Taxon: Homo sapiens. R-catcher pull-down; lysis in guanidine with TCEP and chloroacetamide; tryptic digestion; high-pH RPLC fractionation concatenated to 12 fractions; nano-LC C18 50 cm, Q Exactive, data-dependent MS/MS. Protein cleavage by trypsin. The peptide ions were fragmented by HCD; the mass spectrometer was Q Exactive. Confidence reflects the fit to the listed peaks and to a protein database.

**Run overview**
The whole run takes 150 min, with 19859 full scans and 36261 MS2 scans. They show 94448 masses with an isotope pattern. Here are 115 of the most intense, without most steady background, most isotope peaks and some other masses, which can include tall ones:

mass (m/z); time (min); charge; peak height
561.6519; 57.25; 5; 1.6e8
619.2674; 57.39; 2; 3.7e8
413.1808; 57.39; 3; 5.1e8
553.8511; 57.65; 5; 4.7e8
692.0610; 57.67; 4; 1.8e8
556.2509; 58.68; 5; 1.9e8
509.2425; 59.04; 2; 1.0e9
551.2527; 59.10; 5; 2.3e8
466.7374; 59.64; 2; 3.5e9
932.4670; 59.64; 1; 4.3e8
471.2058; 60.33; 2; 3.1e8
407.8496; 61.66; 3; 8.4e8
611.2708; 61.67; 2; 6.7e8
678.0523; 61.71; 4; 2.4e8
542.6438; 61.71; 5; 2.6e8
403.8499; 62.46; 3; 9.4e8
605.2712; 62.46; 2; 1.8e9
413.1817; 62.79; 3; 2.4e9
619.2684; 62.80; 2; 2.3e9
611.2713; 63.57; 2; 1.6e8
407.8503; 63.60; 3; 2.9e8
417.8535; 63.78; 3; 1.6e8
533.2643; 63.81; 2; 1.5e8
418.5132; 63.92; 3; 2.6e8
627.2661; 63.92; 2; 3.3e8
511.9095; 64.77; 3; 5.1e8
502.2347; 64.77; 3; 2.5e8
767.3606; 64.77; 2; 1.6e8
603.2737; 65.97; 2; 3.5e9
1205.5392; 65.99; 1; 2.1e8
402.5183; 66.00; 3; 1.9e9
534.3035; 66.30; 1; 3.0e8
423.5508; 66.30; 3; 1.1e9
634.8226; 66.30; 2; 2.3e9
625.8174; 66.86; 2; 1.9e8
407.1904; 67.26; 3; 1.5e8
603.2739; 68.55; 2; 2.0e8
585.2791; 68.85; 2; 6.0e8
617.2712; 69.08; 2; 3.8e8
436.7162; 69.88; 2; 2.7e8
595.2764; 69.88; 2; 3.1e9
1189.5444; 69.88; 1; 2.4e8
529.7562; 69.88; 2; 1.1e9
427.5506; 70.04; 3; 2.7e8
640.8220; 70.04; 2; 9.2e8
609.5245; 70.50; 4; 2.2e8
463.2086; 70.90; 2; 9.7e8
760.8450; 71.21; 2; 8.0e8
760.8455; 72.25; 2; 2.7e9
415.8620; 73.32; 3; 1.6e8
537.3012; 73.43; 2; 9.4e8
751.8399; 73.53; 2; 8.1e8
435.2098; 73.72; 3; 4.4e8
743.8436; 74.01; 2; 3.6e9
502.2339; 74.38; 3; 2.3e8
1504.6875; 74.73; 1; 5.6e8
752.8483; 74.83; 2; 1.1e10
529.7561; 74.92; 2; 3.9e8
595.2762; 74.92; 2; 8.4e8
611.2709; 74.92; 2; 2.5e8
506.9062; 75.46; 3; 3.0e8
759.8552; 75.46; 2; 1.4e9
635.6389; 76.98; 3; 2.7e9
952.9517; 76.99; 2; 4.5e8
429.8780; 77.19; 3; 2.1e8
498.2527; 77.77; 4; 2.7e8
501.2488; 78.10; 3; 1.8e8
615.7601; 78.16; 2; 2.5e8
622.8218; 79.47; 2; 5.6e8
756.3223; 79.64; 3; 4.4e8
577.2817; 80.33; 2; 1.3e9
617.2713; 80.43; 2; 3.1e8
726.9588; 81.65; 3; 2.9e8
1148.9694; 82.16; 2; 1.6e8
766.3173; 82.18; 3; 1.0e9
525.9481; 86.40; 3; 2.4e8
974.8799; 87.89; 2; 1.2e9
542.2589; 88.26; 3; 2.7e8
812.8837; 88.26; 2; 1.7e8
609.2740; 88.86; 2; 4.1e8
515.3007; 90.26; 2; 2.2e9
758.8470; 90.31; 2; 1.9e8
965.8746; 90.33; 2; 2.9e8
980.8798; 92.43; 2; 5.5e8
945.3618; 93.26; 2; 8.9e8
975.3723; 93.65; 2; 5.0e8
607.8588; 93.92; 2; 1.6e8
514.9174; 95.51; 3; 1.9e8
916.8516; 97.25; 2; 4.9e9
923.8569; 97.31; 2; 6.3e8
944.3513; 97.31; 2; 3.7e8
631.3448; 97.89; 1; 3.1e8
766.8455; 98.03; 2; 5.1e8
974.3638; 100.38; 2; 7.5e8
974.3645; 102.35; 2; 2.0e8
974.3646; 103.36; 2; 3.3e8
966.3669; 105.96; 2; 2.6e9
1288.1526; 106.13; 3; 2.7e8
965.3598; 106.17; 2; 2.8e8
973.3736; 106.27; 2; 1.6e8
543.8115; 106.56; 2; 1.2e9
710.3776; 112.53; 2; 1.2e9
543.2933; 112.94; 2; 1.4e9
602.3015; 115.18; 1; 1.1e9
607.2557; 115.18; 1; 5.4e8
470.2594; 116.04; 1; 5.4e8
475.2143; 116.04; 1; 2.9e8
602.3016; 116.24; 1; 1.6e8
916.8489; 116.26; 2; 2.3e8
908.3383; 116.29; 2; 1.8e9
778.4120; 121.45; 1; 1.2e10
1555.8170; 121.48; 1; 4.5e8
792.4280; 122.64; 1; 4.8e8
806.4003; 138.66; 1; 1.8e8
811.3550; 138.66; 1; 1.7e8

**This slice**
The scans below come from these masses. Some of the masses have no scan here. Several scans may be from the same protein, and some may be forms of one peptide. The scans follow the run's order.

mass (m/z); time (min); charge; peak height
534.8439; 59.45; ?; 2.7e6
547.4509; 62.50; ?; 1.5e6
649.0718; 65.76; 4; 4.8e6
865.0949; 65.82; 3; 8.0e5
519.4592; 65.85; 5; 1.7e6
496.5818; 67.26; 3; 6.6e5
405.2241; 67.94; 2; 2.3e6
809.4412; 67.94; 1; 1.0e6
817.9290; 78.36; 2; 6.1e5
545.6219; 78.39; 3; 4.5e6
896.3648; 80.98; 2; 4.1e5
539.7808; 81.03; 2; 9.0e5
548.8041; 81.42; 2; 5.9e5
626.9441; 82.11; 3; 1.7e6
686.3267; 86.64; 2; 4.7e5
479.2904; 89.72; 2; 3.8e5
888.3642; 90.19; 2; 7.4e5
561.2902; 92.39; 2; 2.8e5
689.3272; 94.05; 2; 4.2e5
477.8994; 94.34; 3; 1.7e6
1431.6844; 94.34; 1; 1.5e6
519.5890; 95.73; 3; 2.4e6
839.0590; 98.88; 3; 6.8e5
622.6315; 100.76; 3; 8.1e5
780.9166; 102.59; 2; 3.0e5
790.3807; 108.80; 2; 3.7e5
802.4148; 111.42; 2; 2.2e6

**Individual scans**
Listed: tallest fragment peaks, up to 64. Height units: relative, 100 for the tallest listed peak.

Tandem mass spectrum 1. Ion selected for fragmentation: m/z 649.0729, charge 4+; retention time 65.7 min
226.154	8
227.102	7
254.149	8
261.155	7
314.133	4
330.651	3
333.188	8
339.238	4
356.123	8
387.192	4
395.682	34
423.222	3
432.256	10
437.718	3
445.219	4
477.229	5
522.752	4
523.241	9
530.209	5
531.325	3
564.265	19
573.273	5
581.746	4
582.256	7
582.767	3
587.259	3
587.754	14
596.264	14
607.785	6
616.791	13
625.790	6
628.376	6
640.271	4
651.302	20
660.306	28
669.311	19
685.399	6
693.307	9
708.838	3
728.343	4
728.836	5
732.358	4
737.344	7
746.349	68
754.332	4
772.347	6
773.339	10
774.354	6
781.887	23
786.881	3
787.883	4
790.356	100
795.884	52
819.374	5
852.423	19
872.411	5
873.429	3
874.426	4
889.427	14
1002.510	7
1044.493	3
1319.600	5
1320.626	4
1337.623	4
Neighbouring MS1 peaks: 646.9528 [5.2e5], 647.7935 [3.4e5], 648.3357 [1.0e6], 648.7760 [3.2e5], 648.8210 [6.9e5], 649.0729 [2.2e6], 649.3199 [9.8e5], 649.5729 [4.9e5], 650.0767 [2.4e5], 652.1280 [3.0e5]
Likeliest peptide: HRNDHLTSTTSSPGVIVPESSENK at M+1 (confidence 99%)
Ions assigned: y2 = 261.155, y4 = 477.229, y5 = 564.265, y6 = 693.307, y7 = 790.356, y7++ = 395.682, y8 = 889.427, y8++ = 445.219, y9 = 1002.510, b4 = 523.241, b5++ = 330.651, b6++ = 387.192, b7 = 874.426, b7++ = 437.718, b11++ = 625.790, b12 = 1337.623, b12++ = 669.311, b14++ = 746.349, b15++ = 795.884, b16++ = 852.423, y7-H2O = 772.347, y7-NH3 = 773.339, y8-NH3 = 872.411, b9-H2O = 1044.493, b9-H2O++ = 522.752, b10-H2O++ = 573.273, b11-H2O++ = 616.791, b12-H2O = 1319.600, b13-H2O++ = 708.838, b14-H2O++ = 737.344, b15-H2O++ = 786.881, int PE = 227.102, int PGV = 254.149, int PES = 314.133, int PESSE = 530.209

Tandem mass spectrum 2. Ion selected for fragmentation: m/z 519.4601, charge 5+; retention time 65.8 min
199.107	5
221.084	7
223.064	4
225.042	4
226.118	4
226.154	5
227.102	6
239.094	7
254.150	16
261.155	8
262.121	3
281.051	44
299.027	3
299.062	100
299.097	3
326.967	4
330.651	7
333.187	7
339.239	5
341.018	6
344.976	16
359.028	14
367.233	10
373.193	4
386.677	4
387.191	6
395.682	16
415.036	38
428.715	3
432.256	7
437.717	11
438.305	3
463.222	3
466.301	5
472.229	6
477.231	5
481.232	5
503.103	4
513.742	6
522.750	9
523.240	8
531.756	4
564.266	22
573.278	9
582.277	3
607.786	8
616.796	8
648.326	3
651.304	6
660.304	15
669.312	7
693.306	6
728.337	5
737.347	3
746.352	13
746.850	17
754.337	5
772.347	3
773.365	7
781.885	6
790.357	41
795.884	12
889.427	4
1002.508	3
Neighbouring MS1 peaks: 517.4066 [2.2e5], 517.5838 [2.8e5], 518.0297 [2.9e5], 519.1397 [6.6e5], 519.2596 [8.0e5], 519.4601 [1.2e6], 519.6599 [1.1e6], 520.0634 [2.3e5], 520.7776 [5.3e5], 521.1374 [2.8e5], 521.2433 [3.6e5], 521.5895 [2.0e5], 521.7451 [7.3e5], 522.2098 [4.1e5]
Likeliest peptide: HRNDHLTSTTSSPGVIVPESSENK at M+1 (confidence 99%)
Ions assigned: y2 = 261.155, y4 = 477.231, y5 = 564.266, y6 = 693.306, y7 = 790.357, y7++ = 395.682, y8 = 889.427, y9 = 1002.508, b4 = 523.240, b4++ = 262.121, b5++ = 330.651, b6++ = 387.191, b7++ = 437.717, b8++ = 481.232, b9++ = 531.756, b10++ = 582.277, b12++ = 669.312, b14++ = 746.352, b15++ = 795.884, y7-H2O = 772.347, y7-H2O++ = 386.677, b7-H2O++ = 428.715, b8-H2O++ = 472.229, b9-H2O++ = 522.750, b10-H2O++ = 573.278, b11-H2O++ = 616.796, b14-H2O++ = 737.347, int PGV = 254.150, int PGVI = 367.233, int PGVIV = 466.301, b14++ M+1 = 746.850

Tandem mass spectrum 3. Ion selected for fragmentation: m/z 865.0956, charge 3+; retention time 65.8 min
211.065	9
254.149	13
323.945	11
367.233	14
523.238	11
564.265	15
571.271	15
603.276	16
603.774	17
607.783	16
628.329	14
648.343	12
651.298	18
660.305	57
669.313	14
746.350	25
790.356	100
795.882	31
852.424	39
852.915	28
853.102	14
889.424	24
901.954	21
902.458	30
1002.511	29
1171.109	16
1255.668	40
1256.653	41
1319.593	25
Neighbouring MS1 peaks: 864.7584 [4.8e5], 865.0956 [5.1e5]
Likeliest peptide: HRNDHLTSTTSSPGVIVPESSENK at M+1 (confidence 90%)
Ions assigned: y5 = 564.265, y7 = 790.356, y8 = 889.424, y9 = 1002.511, y12++ = 628.329, b4 = 523.238, b5 = 660.305, b12++ = 669.313, b14++ = 746.350, b15++ = 795.882, b16++ = 852.424, b17++ = 901.954, b12-H2O = 1319.593, int PGV = 254.149, int PGVI = 367.233, b17++ M+1 = 902.458

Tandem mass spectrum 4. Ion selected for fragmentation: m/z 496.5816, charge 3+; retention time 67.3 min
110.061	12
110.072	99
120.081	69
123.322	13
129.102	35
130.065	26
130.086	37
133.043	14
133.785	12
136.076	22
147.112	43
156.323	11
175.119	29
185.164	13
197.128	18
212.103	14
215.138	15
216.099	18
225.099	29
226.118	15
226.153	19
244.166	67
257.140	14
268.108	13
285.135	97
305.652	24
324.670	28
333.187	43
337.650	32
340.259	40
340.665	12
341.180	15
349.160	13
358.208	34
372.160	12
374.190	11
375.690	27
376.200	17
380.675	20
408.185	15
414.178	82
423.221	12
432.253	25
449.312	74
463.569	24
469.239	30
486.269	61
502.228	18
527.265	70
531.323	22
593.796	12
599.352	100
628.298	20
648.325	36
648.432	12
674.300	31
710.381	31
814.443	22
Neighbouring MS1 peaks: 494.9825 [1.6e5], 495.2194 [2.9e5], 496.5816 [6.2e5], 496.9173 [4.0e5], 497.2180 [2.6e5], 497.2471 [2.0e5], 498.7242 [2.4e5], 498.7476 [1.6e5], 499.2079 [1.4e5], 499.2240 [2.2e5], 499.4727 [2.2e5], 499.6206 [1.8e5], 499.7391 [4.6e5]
Likeliest peptide: FHELM[Oxidation]SQLQNPK (confidence 99%)
Ions assigned: y1 = 147.112, y2 = 244.166, y3 = 358.208, y4 = 486.269, y5 = 599.352, y7 = 814.443, b2 = 285.135, b3 = 414.178, b4 = 527.265, b5 = 674.300, b5++ = 337.650, y1-H2O = 129.102, y1-NH3 = 130.086, y2-H2O = 226.153, y3-NH3 = 341.180, y4-NH3 = 469.239, y6-NH3 = 710.381, y10-NH3++ = 593.796, b6-H2O++ = 372.160, a2 = 257.140, int NP = 212.103, int SQ = 216.099, imm(H) = 110.072, imm(F) = 120.081

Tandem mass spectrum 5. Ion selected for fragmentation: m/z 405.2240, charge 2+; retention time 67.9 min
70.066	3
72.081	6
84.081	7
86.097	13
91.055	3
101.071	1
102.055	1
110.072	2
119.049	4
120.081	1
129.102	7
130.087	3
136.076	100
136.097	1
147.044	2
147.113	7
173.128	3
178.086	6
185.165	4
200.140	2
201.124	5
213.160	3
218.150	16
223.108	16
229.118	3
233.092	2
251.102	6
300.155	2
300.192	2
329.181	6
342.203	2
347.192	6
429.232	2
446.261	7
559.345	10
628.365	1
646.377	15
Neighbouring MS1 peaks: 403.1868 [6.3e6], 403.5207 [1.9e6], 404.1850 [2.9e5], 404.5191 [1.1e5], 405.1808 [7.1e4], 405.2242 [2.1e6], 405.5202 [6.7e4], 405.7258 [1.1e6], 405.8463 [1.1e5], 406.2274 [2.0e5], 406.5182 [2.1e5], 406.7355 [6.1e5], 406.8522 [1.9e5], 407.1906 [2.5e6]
Likeliest peptide: YSLVEAK (confidence 99%)
Ions assigned: y1 = 147.113, y2 = 218.150, y3 = 347.192, y4 = 446.261, y5 = 559.345, y6 = 646.377, b2 = 251.102, y1-H2O = 129.102, y1-NH3 = 130.087, y2-H2O = 200.140, y2-NH3 = 201.124, y3-H2O = 329.181, y4-NH3 = 429.232, y6-H2O = 628.365, b2-H2O = 233.092, a2 = 223.108, int LV-CO = 185.165, int LV = 213.160, int VE = 229.118, int VEA = 300.155, int SLV = 300.192, int LVE = 342.203, imm(V) = 72.081, imm(K-NH3) = 84.081, imm(L/I) = 86.097, imm(E) = 102.055, imm(Y) = 136.076

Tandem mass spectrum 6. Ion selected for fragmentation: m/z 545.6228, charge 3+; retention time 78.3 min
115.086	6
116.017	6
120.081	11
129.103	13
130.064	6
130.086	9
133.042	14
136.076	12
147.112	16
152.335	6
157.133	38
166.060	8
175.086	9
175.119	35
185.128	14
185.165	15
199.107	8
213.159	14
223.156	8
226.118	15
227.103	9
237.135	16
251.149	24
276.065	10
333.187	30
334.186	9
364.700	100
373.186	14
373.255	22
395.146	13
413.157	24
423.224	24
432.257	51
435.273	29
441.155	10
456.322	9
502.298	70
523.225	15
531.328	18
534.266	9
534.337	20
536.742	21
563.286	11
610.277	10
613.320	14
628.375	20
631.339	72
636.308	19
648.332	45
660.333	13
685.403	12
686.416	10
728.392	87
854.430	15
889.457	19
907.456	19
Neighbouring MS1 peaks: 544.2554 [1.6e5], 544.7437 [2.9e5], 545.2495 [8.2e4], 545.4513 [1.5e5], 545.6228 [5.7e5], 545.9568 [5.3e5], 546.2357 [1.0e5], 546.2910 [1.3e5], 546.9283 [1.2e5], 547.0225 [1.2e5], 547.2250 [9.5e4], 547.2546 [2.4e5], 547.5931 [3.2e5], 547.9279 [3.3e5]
Likeliest peptide: AIIHVNGDSPEEVVR (confidence 99%)
Ions assigned: y1 = 175.119, y3 = 373.255, y4 = 502.298, y5 = 631.339, y6 = 728.392, y6++ = 364.700, b2 = 185.128, b4 = 435.273, b5 = 534.337, b9 = 907.456, b9-H2O = 889.457, a2 = 157.133, int PE-CO = 199.107, int IH-CO = 223.156, int PE = 227.103, int HV = 237.135, int IH = 251.149

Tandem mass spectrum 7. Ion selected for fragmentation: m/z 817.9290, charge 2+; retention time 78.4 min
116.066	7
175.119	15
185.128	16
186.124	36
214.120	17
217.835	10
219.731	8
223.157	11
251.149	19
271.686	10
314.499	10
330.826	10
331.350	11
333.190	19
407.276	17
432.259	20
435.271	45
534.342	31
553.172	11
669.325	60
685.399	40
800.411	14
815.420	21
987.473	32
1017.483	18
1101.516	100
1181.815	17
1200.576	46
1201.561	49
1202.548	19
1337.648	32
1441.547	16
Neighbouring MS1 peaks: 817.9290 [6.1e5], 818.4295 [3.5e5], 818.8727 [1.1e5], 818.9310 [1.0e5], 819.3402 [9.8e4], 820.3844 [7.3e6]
The same neutral mass as scan 6, in a different charge state and at about the same time. The peaks in common include that scan's b2, b4, b5 and y1.
Likeliest peptide: AIIHVNGDSPEEVVR (confidence 99%)
Ions assigned: y1 = 175.119, y7 = 815.420, y9 = 987.473, y10 = 1101.516, y11 = 1200.576, y12 = 1337.648, y12++ = 669.325, b2 = 185.128, b4 = 435.271, b5 = 534.342, a4 = 407.276, int VN-CO = 186.124, int VN = 214.120, int IH-CO = 223.157, int IH = 251.149

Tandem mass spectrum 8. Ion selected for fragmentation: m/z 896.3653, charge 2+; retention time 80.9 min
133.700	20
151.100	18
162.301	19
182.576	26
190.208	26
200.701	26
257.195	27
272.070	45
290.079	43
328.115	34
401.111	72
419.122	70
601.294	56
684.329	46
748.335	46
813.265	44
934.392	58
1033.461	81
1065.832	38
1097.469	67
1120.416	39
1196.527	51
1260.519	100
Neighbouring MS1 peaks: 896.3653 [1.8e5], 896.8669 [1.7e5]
Likeliest peptide: EC[Carbamidomethyl]EIYYADM[Oxidation]PAEER (confidence 99%)
Ions assigned: y5 = 601.294, y6 = 748.335, y8 = 934.392, y10 = 1260.519, b2 = 290.079, b3 = 419.122, y6-CH4SO = 684.329, y9-CH4SO = 1033.461, y10-CH4SO = 1196.527, b2-H2O = 272.070, b3-H2O = 401.111

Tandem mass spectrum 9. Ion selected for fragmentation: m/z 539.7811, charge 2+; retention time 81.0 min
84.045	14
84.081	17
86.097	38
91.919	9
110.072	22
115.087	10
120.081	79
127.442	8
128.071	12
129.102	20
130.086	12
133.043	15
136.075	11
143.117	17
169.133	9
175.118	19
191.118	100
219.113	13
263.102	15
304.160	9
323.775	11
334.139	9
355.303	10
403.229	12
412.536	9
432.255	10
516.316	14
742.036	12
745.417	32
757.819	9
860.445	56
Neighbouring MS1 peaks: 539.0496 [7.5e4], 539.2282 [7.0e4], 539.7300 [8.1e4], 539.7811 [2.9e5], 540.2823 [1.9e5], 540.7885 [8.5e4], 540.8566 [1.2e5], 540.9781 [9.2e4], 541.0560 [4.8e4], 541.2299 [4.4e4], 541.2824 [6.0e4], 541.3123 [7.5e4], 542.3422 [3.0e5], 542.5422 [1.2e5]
Likeliest peptide: AFDTQLVER (confidence 99%)
Ions assigned: y1 = 175.118, y2 = 304.160, y3 = 403.229, y4 = 516.316, y6 = 745.417, y7 = 860.445, b2 = 219.113, b3 = 334.139, a2 = 191.118, int FD = 263.102, imm(E-H2O) = 84.045, imm(L/I) = 86.097, imm(F) = 120.081

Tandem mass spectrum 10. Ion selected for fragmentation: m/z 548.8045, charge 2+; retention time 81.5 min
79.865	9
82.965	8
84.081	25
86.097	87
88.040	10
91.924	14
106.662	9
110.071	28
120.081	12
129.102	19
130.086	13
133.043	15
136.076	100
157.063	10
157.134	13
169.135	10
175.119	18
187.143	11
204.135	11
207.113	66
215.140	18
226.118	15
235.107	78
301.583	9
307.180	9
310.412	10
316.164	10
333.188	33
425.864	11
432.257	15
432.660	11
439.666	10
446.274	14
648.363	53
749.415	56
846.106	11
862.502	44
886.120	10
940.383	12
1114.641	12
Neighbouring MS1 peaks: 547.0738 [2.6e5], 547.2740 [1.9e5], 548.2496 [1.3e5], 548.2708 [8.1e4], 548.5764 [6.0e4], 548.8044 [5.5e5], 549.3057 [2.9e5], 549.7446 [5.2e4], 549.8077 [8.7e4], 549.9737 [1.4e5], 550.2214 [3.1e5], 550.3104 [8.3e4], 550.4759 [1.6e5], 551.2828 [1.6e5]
Likeliest peptide: YALTTTLSAR (confidence 99%)
Ions assigned: y1 = 175.119, y3 = 333.188, y4 = 446.274, y6 = 648.363, y7 = 749.415, y8 = 862.502, b2 = 235.107, y3-NH3 = 316.164, a2 = 207.113, int LT-CO = 187.143, int LT = 215.140, imm(L/I) = 86.097, imm(Y) = 136.076

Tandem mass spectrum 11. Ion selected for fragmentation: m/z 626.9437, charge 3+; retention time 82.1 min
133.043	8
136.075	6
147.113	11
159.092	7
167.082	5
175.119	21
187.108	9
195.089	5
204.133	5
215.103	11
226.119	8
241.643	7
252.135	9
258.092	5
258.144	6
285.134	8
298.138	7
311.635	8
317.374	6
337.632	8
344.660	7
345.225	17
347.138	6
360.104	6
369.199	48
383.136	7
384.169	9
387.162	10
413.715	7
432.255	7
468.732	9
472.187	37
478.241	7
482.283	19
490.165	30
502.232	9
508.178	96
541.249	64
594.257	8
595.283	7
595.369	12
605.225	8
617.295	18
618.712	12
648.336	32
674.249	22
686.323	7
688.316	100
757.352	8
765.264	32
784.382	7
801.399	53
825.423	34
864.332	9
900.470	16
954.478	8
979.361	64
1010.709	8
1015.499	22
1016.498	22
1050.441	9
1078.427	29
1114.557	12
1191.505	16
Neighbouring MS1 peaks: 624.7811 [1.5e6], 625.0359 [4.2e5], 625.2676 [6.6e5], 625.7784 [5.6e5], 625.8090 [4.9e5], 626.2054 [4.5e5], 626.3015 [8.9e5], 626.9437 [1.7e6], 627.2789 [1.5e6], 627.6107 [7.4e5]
Likeliest peptide: HD[Dehydrated]GSEPC[Carbamidomethyl]VDVLFGDGHR (confidence 50%); else HDGSE[Dehydrated]PC[Carbamidomethyl]VDVLFGDGHR (confidence 20%); else HDGS[Dehydrated]EPC[Carbamidomethyl]VDVLFGDGHR (confidence 15%)
The doubt is over which residue is modified.
Ions assigned, taking the likeliest candidate: y1 = 175.119, y3 = 369.199, y5 = 541.249, y6 = 688.316, y6++ = 344.660, y7 = 801.399, y8 = 900.470, y9 = 1015.499, y10 = 1114.557, y12++ = 686.323, b5 = 508.178, b6 = 605.225, b7 = 765.264, b7++ = 383.136, b8 = 864.332, b9 = 979.361, b10 = 1078.427, b11 = 1191.505, y7-NH3 = 784.382, b5-H2O = 490.165, int VD-CO = 187.108, int GH = 195.089, int VD = 215.103, int PC[Carbamidomethyl] = 258.092, int PC[Carbamidomethyl]VD = 472.187, imm(C(cam)) = 133.043, y9 M+1 = 1016.498

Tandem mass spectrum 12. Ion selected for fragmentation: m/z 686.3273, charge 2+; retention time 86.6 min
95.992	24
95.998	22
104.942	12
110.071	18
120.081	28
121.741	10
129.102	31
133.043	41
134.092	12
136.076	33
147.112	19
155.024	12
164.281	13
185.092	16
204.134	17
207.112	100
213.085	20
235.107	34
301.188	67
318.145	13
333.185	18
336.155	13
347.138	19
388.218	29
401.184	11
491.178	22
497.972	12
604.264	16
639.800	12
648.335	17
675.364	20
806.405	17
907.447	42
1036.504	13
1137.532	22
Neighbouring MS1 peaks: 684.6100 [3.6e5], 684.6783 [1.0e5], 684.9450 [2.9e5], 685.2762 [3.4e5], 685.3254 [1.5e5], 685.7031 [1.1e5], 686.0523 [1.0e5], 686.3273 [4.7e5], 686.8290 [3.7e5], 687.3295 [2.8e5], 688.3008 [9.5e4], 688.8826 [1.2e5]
Likeliest peptide: SFTETMSSLSPGK (confidence 99%)
Ions assigned: y1 = 147.112, y2 = 204.134, y3 = 301.188, y4 = 388.218, y7 = 675.364, y8 = 806.405, y9 = 907.447, y10 = 1036.504, y11 = 1137.532, b2 = 235.107, b3 = 336.155, y1-H2O = 129.102, b3-H2O = 318.145, a2 = 207.112, int SP = 185.092, imm(F) = 120.081

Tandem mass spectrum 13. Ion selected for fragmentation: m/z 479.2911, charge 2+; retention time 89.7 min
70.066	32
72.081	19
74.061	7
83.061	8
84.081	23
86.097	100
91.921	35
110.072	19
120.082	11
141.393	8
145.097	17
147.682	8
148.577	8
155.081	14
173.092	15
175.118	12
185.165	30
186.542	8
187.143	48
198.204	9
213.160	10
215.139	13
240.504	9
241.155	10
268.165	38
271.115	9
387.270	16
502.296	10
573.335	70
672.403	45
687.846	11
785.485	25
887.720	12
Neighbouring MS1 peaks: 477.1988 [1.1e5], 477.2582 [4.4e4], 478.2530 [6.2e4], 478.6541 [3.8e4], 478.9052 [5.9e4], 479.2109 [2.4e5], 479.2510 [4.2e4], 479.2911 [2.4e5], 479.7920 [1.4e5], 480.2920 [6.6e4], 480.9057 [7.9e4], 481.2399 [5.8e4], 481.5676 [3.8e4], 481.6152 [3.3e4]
Likeliest peptide: ATLVADLVR (confidence 99%)
Ions assigned: y1 = 175.118, y3 = 387.270, y4 = 502.296, y5 = 573.335, y6 = 672.403, y7 = 785.485, b2 = 173.092, b2-H2O = 155.081, b3-H2O = 268.165, a2 = 145.097, int LV-CO = 185.165, int TL-CO = 187.143, int LV = 213.160, int TL = 215.139, imm(V) = 72.081, imm(T) = 74.061, imm(L/I) = 86.097

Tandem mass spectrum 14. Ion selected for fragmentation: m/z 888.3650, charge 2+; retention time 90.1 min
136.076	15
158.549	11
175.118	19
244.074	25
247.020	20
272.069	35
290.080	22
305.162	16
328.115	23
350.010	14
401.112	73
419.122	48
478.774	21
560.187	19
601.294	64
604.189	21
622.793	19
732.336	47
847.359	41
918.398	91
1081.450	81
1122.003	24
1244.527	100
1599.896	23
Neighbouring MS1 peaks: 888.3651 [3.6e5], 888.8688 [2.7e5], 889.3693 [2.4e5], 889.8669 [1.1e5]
Relative to scan 8, this peptide measures about 16.00 Da lighter. The peaks in common include that scan's b2, b3 and y5. Shifted by that mass: scan 8's y6 to 732.336, y8 to 918.398, y10 to 1244.527.
Likeliest peptide: EC[Carbamidomethyl]EIYYADMPAEER (confidence 99%)
Ions assigned: y1 = 175.118, y5 = 601.294, y6 = 732.336, y7 = 847.359, y8 = 918.398, y9 = 1081.450, y10 = 1244.527, b2 = 290.080, b3 = 419.122, b2-H2O = 272.069, b3-H2O = 401.112, imm(Y) = 136.076

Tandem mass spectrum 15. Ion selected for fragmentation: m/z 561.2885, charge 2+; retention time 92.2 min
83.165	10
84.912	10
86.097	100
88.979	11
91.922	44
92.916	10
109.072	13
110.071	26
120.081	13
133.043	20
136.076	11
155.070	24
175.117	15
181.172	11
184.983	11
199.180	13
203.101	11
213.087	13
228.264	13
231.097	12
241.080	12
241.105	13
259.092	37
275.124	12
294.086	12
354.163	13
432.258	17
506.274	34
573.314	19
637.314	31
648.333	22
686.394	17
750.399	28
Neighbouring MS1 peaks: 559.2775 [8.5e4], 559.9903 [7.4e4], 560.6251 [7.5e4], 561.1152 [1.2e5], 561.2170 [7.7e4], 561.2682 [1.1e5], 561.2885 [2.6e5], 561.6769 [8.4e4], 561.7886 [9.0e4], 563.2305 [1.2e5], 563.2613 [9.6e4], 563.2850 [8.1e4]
Likeliest peptide: EEILMLM[Oxidation]AR (confidence 95%)
Ions assigned: y1 = 175.117, y4 = 506.274, y5 = 637.314, y6 = 750.399, b2 = 259.092, y5-CH4SO = 573.314, b2-H2O = 241.080, b3-H2O = 354.163, a2 = 231.097, imm(L/I) = 86.097

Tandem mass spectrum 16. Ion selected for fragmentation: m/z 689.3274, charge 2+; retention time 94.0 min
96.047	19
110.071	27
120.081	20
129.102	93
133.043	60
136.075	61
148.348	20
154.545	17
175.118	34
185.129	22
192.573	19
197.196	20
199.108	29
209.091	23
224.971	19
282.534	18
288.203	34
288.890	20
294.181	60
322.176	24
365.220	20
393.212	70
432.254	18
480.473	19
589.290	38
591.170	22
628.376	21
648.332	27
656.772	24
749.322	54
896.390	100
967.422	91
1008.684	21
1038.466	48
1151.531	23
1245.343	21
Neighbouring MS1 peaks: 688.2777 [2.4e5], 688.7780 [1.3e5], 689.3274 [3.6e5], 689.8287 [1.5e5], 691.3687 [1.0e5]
Likeliest peptide: EPLAAFC[Carbamidomethyl]GDELR (confidence 99%)
Ions assigned: y1 = 175.118, y2 = 288.203, y5 = 589.290, y6 = 749.322, y7 = 896.390, y8 = 967.422, y9 = 1038.466, y10 = 1151.531, b2-H2O = 209.091, b3-H2O = 322.176, b4-H2O = 393.212, a2 = 199.108, int LA = 185.129, imm(F) = 120.081, imm(C(cam)) = 133.043

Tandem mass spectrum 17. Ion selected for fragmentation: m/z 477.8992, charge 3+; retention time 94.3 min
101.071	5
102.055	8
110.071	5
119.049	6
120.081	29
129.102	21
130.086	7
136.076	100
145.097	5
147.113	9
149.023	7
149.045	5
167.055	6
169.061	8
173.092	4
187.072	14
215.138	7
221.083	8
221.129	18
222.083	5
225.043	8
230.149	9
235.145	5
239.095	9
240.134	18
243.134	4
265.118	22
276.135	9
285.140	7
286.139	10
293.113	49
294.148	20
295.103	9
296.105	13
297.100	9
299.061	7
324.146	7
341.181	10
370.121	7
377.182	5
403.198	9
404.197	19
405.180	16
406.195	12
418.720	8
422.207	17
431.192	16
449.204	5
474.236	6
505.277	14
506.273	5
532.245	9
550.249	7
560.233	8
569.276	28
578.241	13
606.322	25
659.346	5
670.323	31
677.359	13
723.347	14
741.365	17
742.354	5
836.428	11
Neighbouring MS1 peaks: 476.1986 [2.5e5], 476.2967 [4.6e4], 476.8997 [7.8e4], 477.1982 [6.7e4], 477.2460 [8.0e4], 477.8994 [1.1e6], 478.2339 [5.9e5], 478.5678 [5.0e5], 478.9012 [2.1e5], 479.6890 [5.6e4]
Likeliest peptide: EGVYELATFQM[Oxidation]K (confidence 99%)
Ions assigned: y1 = 147.113, y2 = 294.148, y3 = 422.207, y4 = 569.276, y4++ = 285.140, y5 = 670.323, y6 = 741.365, b2 = 187.072, b3 = 286.139, b4 = 449.204, b5 = 578.241, y1-H2O = 129.102, y1-NH3 = 130.086, y2-CH4SO = 230.149, y2-H2O = 276.135, y3-H2O = 404.197, y3-NH3 = 405.180, y4-CH4SO = 505.277, y5-CH4SO = 606.322, y6-CH4SO = 677.359, y6-H2O = 723.347, y7-H2O = 836.428, y7-H2O++ = 418.720, b2-H2O = 169.061, b4-H2O = 431.192, b5-H2O = 560.233, a1 = 102.055, a5 = 550.249, int AT-CO = 145.097, int AT = 173.092, int EL-CO = 215.138, int EL = 243.134, int YE-CO = 265.118, int YE = 293.113, int TFQ = 377.182, int YEL = 406.195, imm(Q) = 101.071, imm(F) = 120.081, imm(Y) = 136.076

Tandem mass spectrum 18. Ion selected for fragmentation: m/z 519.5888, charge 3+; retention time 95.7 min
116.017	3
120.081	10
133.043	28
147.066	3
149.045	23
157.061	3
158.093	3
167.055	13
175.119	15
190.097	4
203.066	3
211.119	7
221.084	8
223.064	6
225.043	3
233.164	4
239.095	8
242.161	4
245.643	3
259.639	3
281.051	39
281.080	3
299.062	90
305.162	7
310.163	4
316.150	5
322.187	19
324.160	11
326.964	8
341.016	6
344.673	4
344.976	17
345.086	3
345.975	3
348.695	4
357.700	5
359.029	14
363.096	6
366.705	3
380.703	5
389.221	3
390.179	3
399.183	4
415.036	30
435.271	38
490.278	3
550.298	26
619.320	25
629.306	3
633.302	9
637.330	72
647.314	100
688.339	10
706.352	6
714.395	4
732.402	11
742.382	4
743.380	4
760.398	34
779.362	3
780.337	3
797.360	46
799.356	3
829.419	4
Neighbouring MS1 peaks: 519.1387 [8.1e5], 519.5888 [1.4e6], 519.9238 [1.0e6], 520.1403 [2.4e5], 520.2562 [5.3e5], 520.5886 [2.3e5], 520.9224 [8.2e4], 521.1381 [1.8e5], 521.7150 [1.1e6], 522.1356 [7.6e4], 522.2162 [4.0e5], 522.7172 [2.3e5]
Likeliest peptide: AR[Methyl]FEELC[Carbamidomethyl]SDLFR (confidence 50%); else ARFE[Methyl]ELC[Carbamidomethyl]SDLFR (confidence 30%); else ARFEE[Methyl]LC[Carbamidomethyl]SDLFR (confidence 10%)
The doubt is over which residue is modified.
Ions assigned, taking the likeliest candidate: y1 = 175.119, y2 = 322.187, y3 = 435.271, y4 = 550.298, y5 = 637.330, y6 = 797.360, y6++ = 399.183, b2 = 242.161, b4++ = 259.639, b5 = 647.314, b5++ = 324.160, b6 = 760.398, b6++ = 380.703, y1-NH3 = 158.093, y2-NH3 = 305.162, y5-H2O = 619.320, y5-H2O++ = 310.163, y6-NH3 = 780.337, y6-H2O++ = 390.179, b5-H2O = 629.306, b6-H2O = 742.382, a6 = 732.402, int SD = 203.066, int SDL = 316.150, int C[Carbamidomethyl]SD-H2O = 345.086, int C[Carbamidomethyl]SD = 363.096, imm(F) = 120.081, imm(C(cam)) = 133.043

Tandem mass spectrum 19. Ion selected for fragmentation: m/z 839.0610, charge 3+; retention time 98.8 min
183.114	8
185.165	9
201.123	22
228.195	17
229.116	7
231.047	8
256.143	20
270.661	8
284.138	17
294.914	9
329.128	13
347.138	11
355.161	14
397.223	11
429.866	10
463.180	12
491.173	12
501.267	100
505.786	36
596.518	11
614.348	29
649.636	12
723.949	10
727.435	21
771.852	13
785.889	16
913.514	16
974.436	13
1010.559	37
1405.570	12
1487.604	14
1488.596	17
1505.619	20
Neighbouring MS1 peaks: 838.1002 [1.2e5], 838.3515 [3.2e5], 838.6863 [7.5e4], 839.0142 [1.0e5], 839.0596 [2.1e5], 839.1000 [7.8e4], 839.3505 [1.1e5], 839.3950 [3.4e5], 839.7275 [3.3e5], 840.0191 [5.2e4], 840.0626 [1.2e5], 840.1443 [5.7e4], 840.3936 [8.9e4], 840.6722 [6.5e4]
Likeliest peptide: EVESFHSETDQDTPWLLPQEK (confidence 90%)
Ions assigned: y4 = 501.267, y5 = 614.348, y6 = 727.435, y7 = 913.514, y8 = 1010.559, y8++ = 505.786, y13++ = 785.889, b2 = 229.116, b13 = 1505.619, b13-H2O = 1487.604, a2 = 201.123, int PW-CO = 256.143, int PW = 284.138, int PQE = 355.161, int PWL = 397.223, b13-H2O M+1 = 1488.596

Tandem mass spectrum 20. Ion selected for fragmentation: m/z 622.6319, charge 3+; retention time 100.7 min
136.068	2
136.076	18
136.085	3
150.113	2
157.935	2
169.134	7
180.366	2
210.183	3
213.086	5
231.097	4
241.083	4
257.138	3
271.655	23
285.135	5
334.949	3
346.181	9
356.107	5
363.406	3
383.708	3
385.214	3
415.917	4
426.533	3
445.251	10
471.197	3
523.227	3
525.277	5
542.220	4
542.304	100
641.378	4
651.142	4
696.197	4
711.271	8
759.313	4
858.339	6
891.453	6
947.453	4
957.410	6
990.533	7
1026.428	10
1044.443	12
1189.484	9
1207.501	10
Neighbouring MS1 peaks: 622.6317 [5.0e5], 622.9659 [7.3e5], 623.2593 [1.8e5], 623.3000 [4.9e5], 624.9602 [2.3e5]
Likeliest peptide: EEDAFHFVSYVPVNGR (confidence 90%)
Ions assigned: y3 = 346.181, y4 = 445.251, y5 = 542.304, y5++ = 271.655, y6 = 641.378, y8 = 891.453, y9 = 990.533, y5-NH3 = 525.277, b2-H2O = 241.083, b3-H2O = 356.107, b6-H2O = 711.271, b7-H2O = 858.339, b8-H2O = 957.410, b9-H2O = 1044.443, b10-H2O = 1207.501, a2 = 231.097, int FH-CO = 257.138, int FH = 285.135, int DAFH = 471.197, imm(Y) = 136.076

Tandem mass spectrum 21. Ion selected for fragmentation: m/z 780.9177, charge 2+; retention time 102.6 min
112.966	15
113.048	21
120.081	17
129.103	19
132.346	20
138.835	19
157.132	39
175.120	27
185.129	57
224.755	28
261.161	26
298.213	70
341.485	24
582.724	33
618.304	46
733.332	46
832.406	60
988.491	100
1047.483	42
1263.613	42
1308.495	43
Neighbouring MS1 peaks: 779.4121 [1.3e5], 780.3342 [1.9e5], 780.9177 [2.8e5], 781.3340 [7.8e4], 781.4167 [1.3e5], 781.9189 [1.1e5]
Likeliest peptide: ALLFQGVVDDEQVK (confidence 90%)
Ions assigned: y5 = 618.304, y6 = 733.332, y7 = 832.406, y9 = 988.491, y11 = 1263.613, b2 = 185.129, b3 = 298.213, y1-H2O = 129.103, a2 = 157.132, int LF = 261.161, imm(F) = 120.081

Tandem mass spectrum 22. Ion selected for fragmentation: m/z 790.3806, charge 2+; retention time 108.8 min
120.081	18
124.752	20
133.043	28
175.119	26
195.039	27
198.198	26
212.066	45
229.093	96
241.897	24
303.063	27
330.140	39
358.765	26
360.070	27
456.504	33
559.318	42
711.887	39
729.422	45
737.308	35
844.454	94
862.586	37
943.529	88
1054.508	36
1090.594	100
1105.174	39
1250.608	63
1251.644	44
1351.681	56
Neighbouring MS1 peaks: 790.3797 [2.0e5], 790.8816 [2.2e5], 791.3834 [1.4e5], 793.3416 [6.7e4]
Likeliest peptide: NNTC[Carbamidomethyl]FVDAVAELAR (confidence 99%)
Ions assigned: y1 = 175.119, y5 = 559.318, y7 = 729.422, y8 = 844.454, y9 = 943.529, y10 = 1090.594, y11 = 1250.608, y12 = 1351.681, b2 = 229.093, b3 = 330.140, b2-NH3 = 212.066, imm(F) = 120.081, imm(C(cam)) = 133.043

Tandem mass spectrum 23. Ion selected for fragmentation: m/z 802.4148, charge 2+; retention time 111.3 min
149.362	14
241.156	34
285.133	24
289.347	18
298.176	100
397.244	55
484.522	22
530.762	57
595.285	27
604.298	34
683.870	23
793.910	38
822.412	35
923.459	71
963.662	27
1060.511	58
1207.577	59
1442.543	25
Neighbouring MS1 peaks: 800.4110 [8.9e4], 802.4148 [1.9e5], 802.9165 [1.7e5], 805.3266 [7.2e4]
Likeliest peptide: [Formyl]-LVGVFHTEYGALNR (confidence 40%)
Ions assigned: y7 = 822.412, y8 = 923.459, y9 = 1060.511, y9++ = 530.762, y10 = 1207.577, y10++ = 604.298, b2 = 241.156, b3 = 298.176, b4 = 397.244, y10-H2O++ = 595.285, prec-NH3++ = 793.910, int FH = 285.133

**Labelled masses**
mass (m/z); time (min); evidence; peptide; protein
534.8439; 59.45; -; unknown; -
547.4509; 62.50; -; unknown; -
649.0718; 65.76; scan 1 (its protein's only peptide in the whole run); HRNDHLTSTTSSPGVIVPESSENK at M+1; GMNN (rests on one peptide)
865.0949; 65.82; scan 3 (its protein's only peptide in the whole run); HRNDHLTSTTSSPGVIVPESSENK at M+1; GMNN (rests on one peptide)
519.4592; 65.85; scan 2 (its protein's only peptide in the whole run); HRNDHLTSTTSSPGVIVPESSENK at M+1; GMNN (rests on one peptide)
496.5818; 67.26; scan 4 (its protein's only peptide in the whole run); FHELM[Oxidation]SQLQNPK; GTPBP10 (rests on one peptide)
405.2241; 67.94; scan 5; YSLVEAK; DSP
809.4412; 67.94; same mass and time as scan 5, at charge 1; YSLVEAK; DSP
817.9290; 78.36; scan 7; AIIHVNGDSPEEVVR; DHTKD1
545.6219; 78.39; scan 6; AIIHVNGDSPEEVVR; DHTKD1
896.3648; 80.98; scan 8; EC[Carbamidomethyl]EIYYADM[Oxidation]PAEER; RBBP8
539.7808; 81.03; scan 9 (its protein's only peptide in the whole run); AFDTQLVER; DIDO1 (rests on one peptide)
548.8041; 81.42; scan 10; YALTTTLSAR; MYG1
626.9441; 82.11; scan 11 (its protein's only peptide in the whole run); HD[Dehydrated]GSEPC[Carbamidomethyl]VDVLFGDGHR (site uncertain); MRPL53 (rests on one peptide)
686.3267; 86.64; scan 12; SFTETMSSLSPGK; MYG1
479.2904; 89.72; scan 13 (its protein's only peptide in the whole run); ATLVADLVR; CDAN1 (rests on one peptide)
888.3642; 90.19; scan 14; EC[Carbamidomethyl]EIYYADMPAEER; RBBP8
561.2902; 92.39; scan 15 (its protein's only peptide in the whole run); EEILMLM[Oxidation]AR; PTCD3 (rests on one peptide)
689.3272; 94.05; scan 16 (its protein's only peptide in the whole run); EPLAAFC[Carbamidomethyl]GDELR; TRIM11 (rests on one peptide)
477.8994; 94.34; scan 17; EGVYELATFQM[Oxidation]K; NIPSNAP3A
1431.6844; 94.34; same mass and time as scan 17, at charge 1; EGVYELATFQM[Oxidation]K; NIPSNAP3A
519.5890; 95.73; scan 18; AR[Methyl]FEELC[Carbamidomethyl]SDLFR (site uncertain); HSPA1A (or a close relative)
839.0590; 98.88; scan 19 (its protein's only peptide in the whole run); EVESFHSETDQDTPWLLPQEK; PRLR (rests on one peptide)
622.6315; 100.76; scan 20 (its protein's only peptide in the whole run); EEDAFHFVSYVPVNGR; UCHL5 (rests on one peptide)
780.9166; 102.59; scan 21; ALLFQGVVDDEQVK; PADI3
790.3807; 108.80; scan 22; NNTC[Carbamidomethyl]FVDAVAELAR; PADI3
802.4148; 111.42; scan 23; [Formyl]-LVGVFHTEYGALNR (only a guess); NIPSNAP3A, if the peptide is right

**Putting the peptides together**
- Scans 10 and 12: 2 peptides of MYG1 exonuclease (MYG1, Q9HB07). These scans cover residues 111-123 and 189-198 of its 376 residues.
- Scans 21 and 22: 2 peptides of Protein-arginine deiminase type-3 (PADI3, Q9ULW8). These scans cover residues 315-328 and 511-524 of its 664 residues.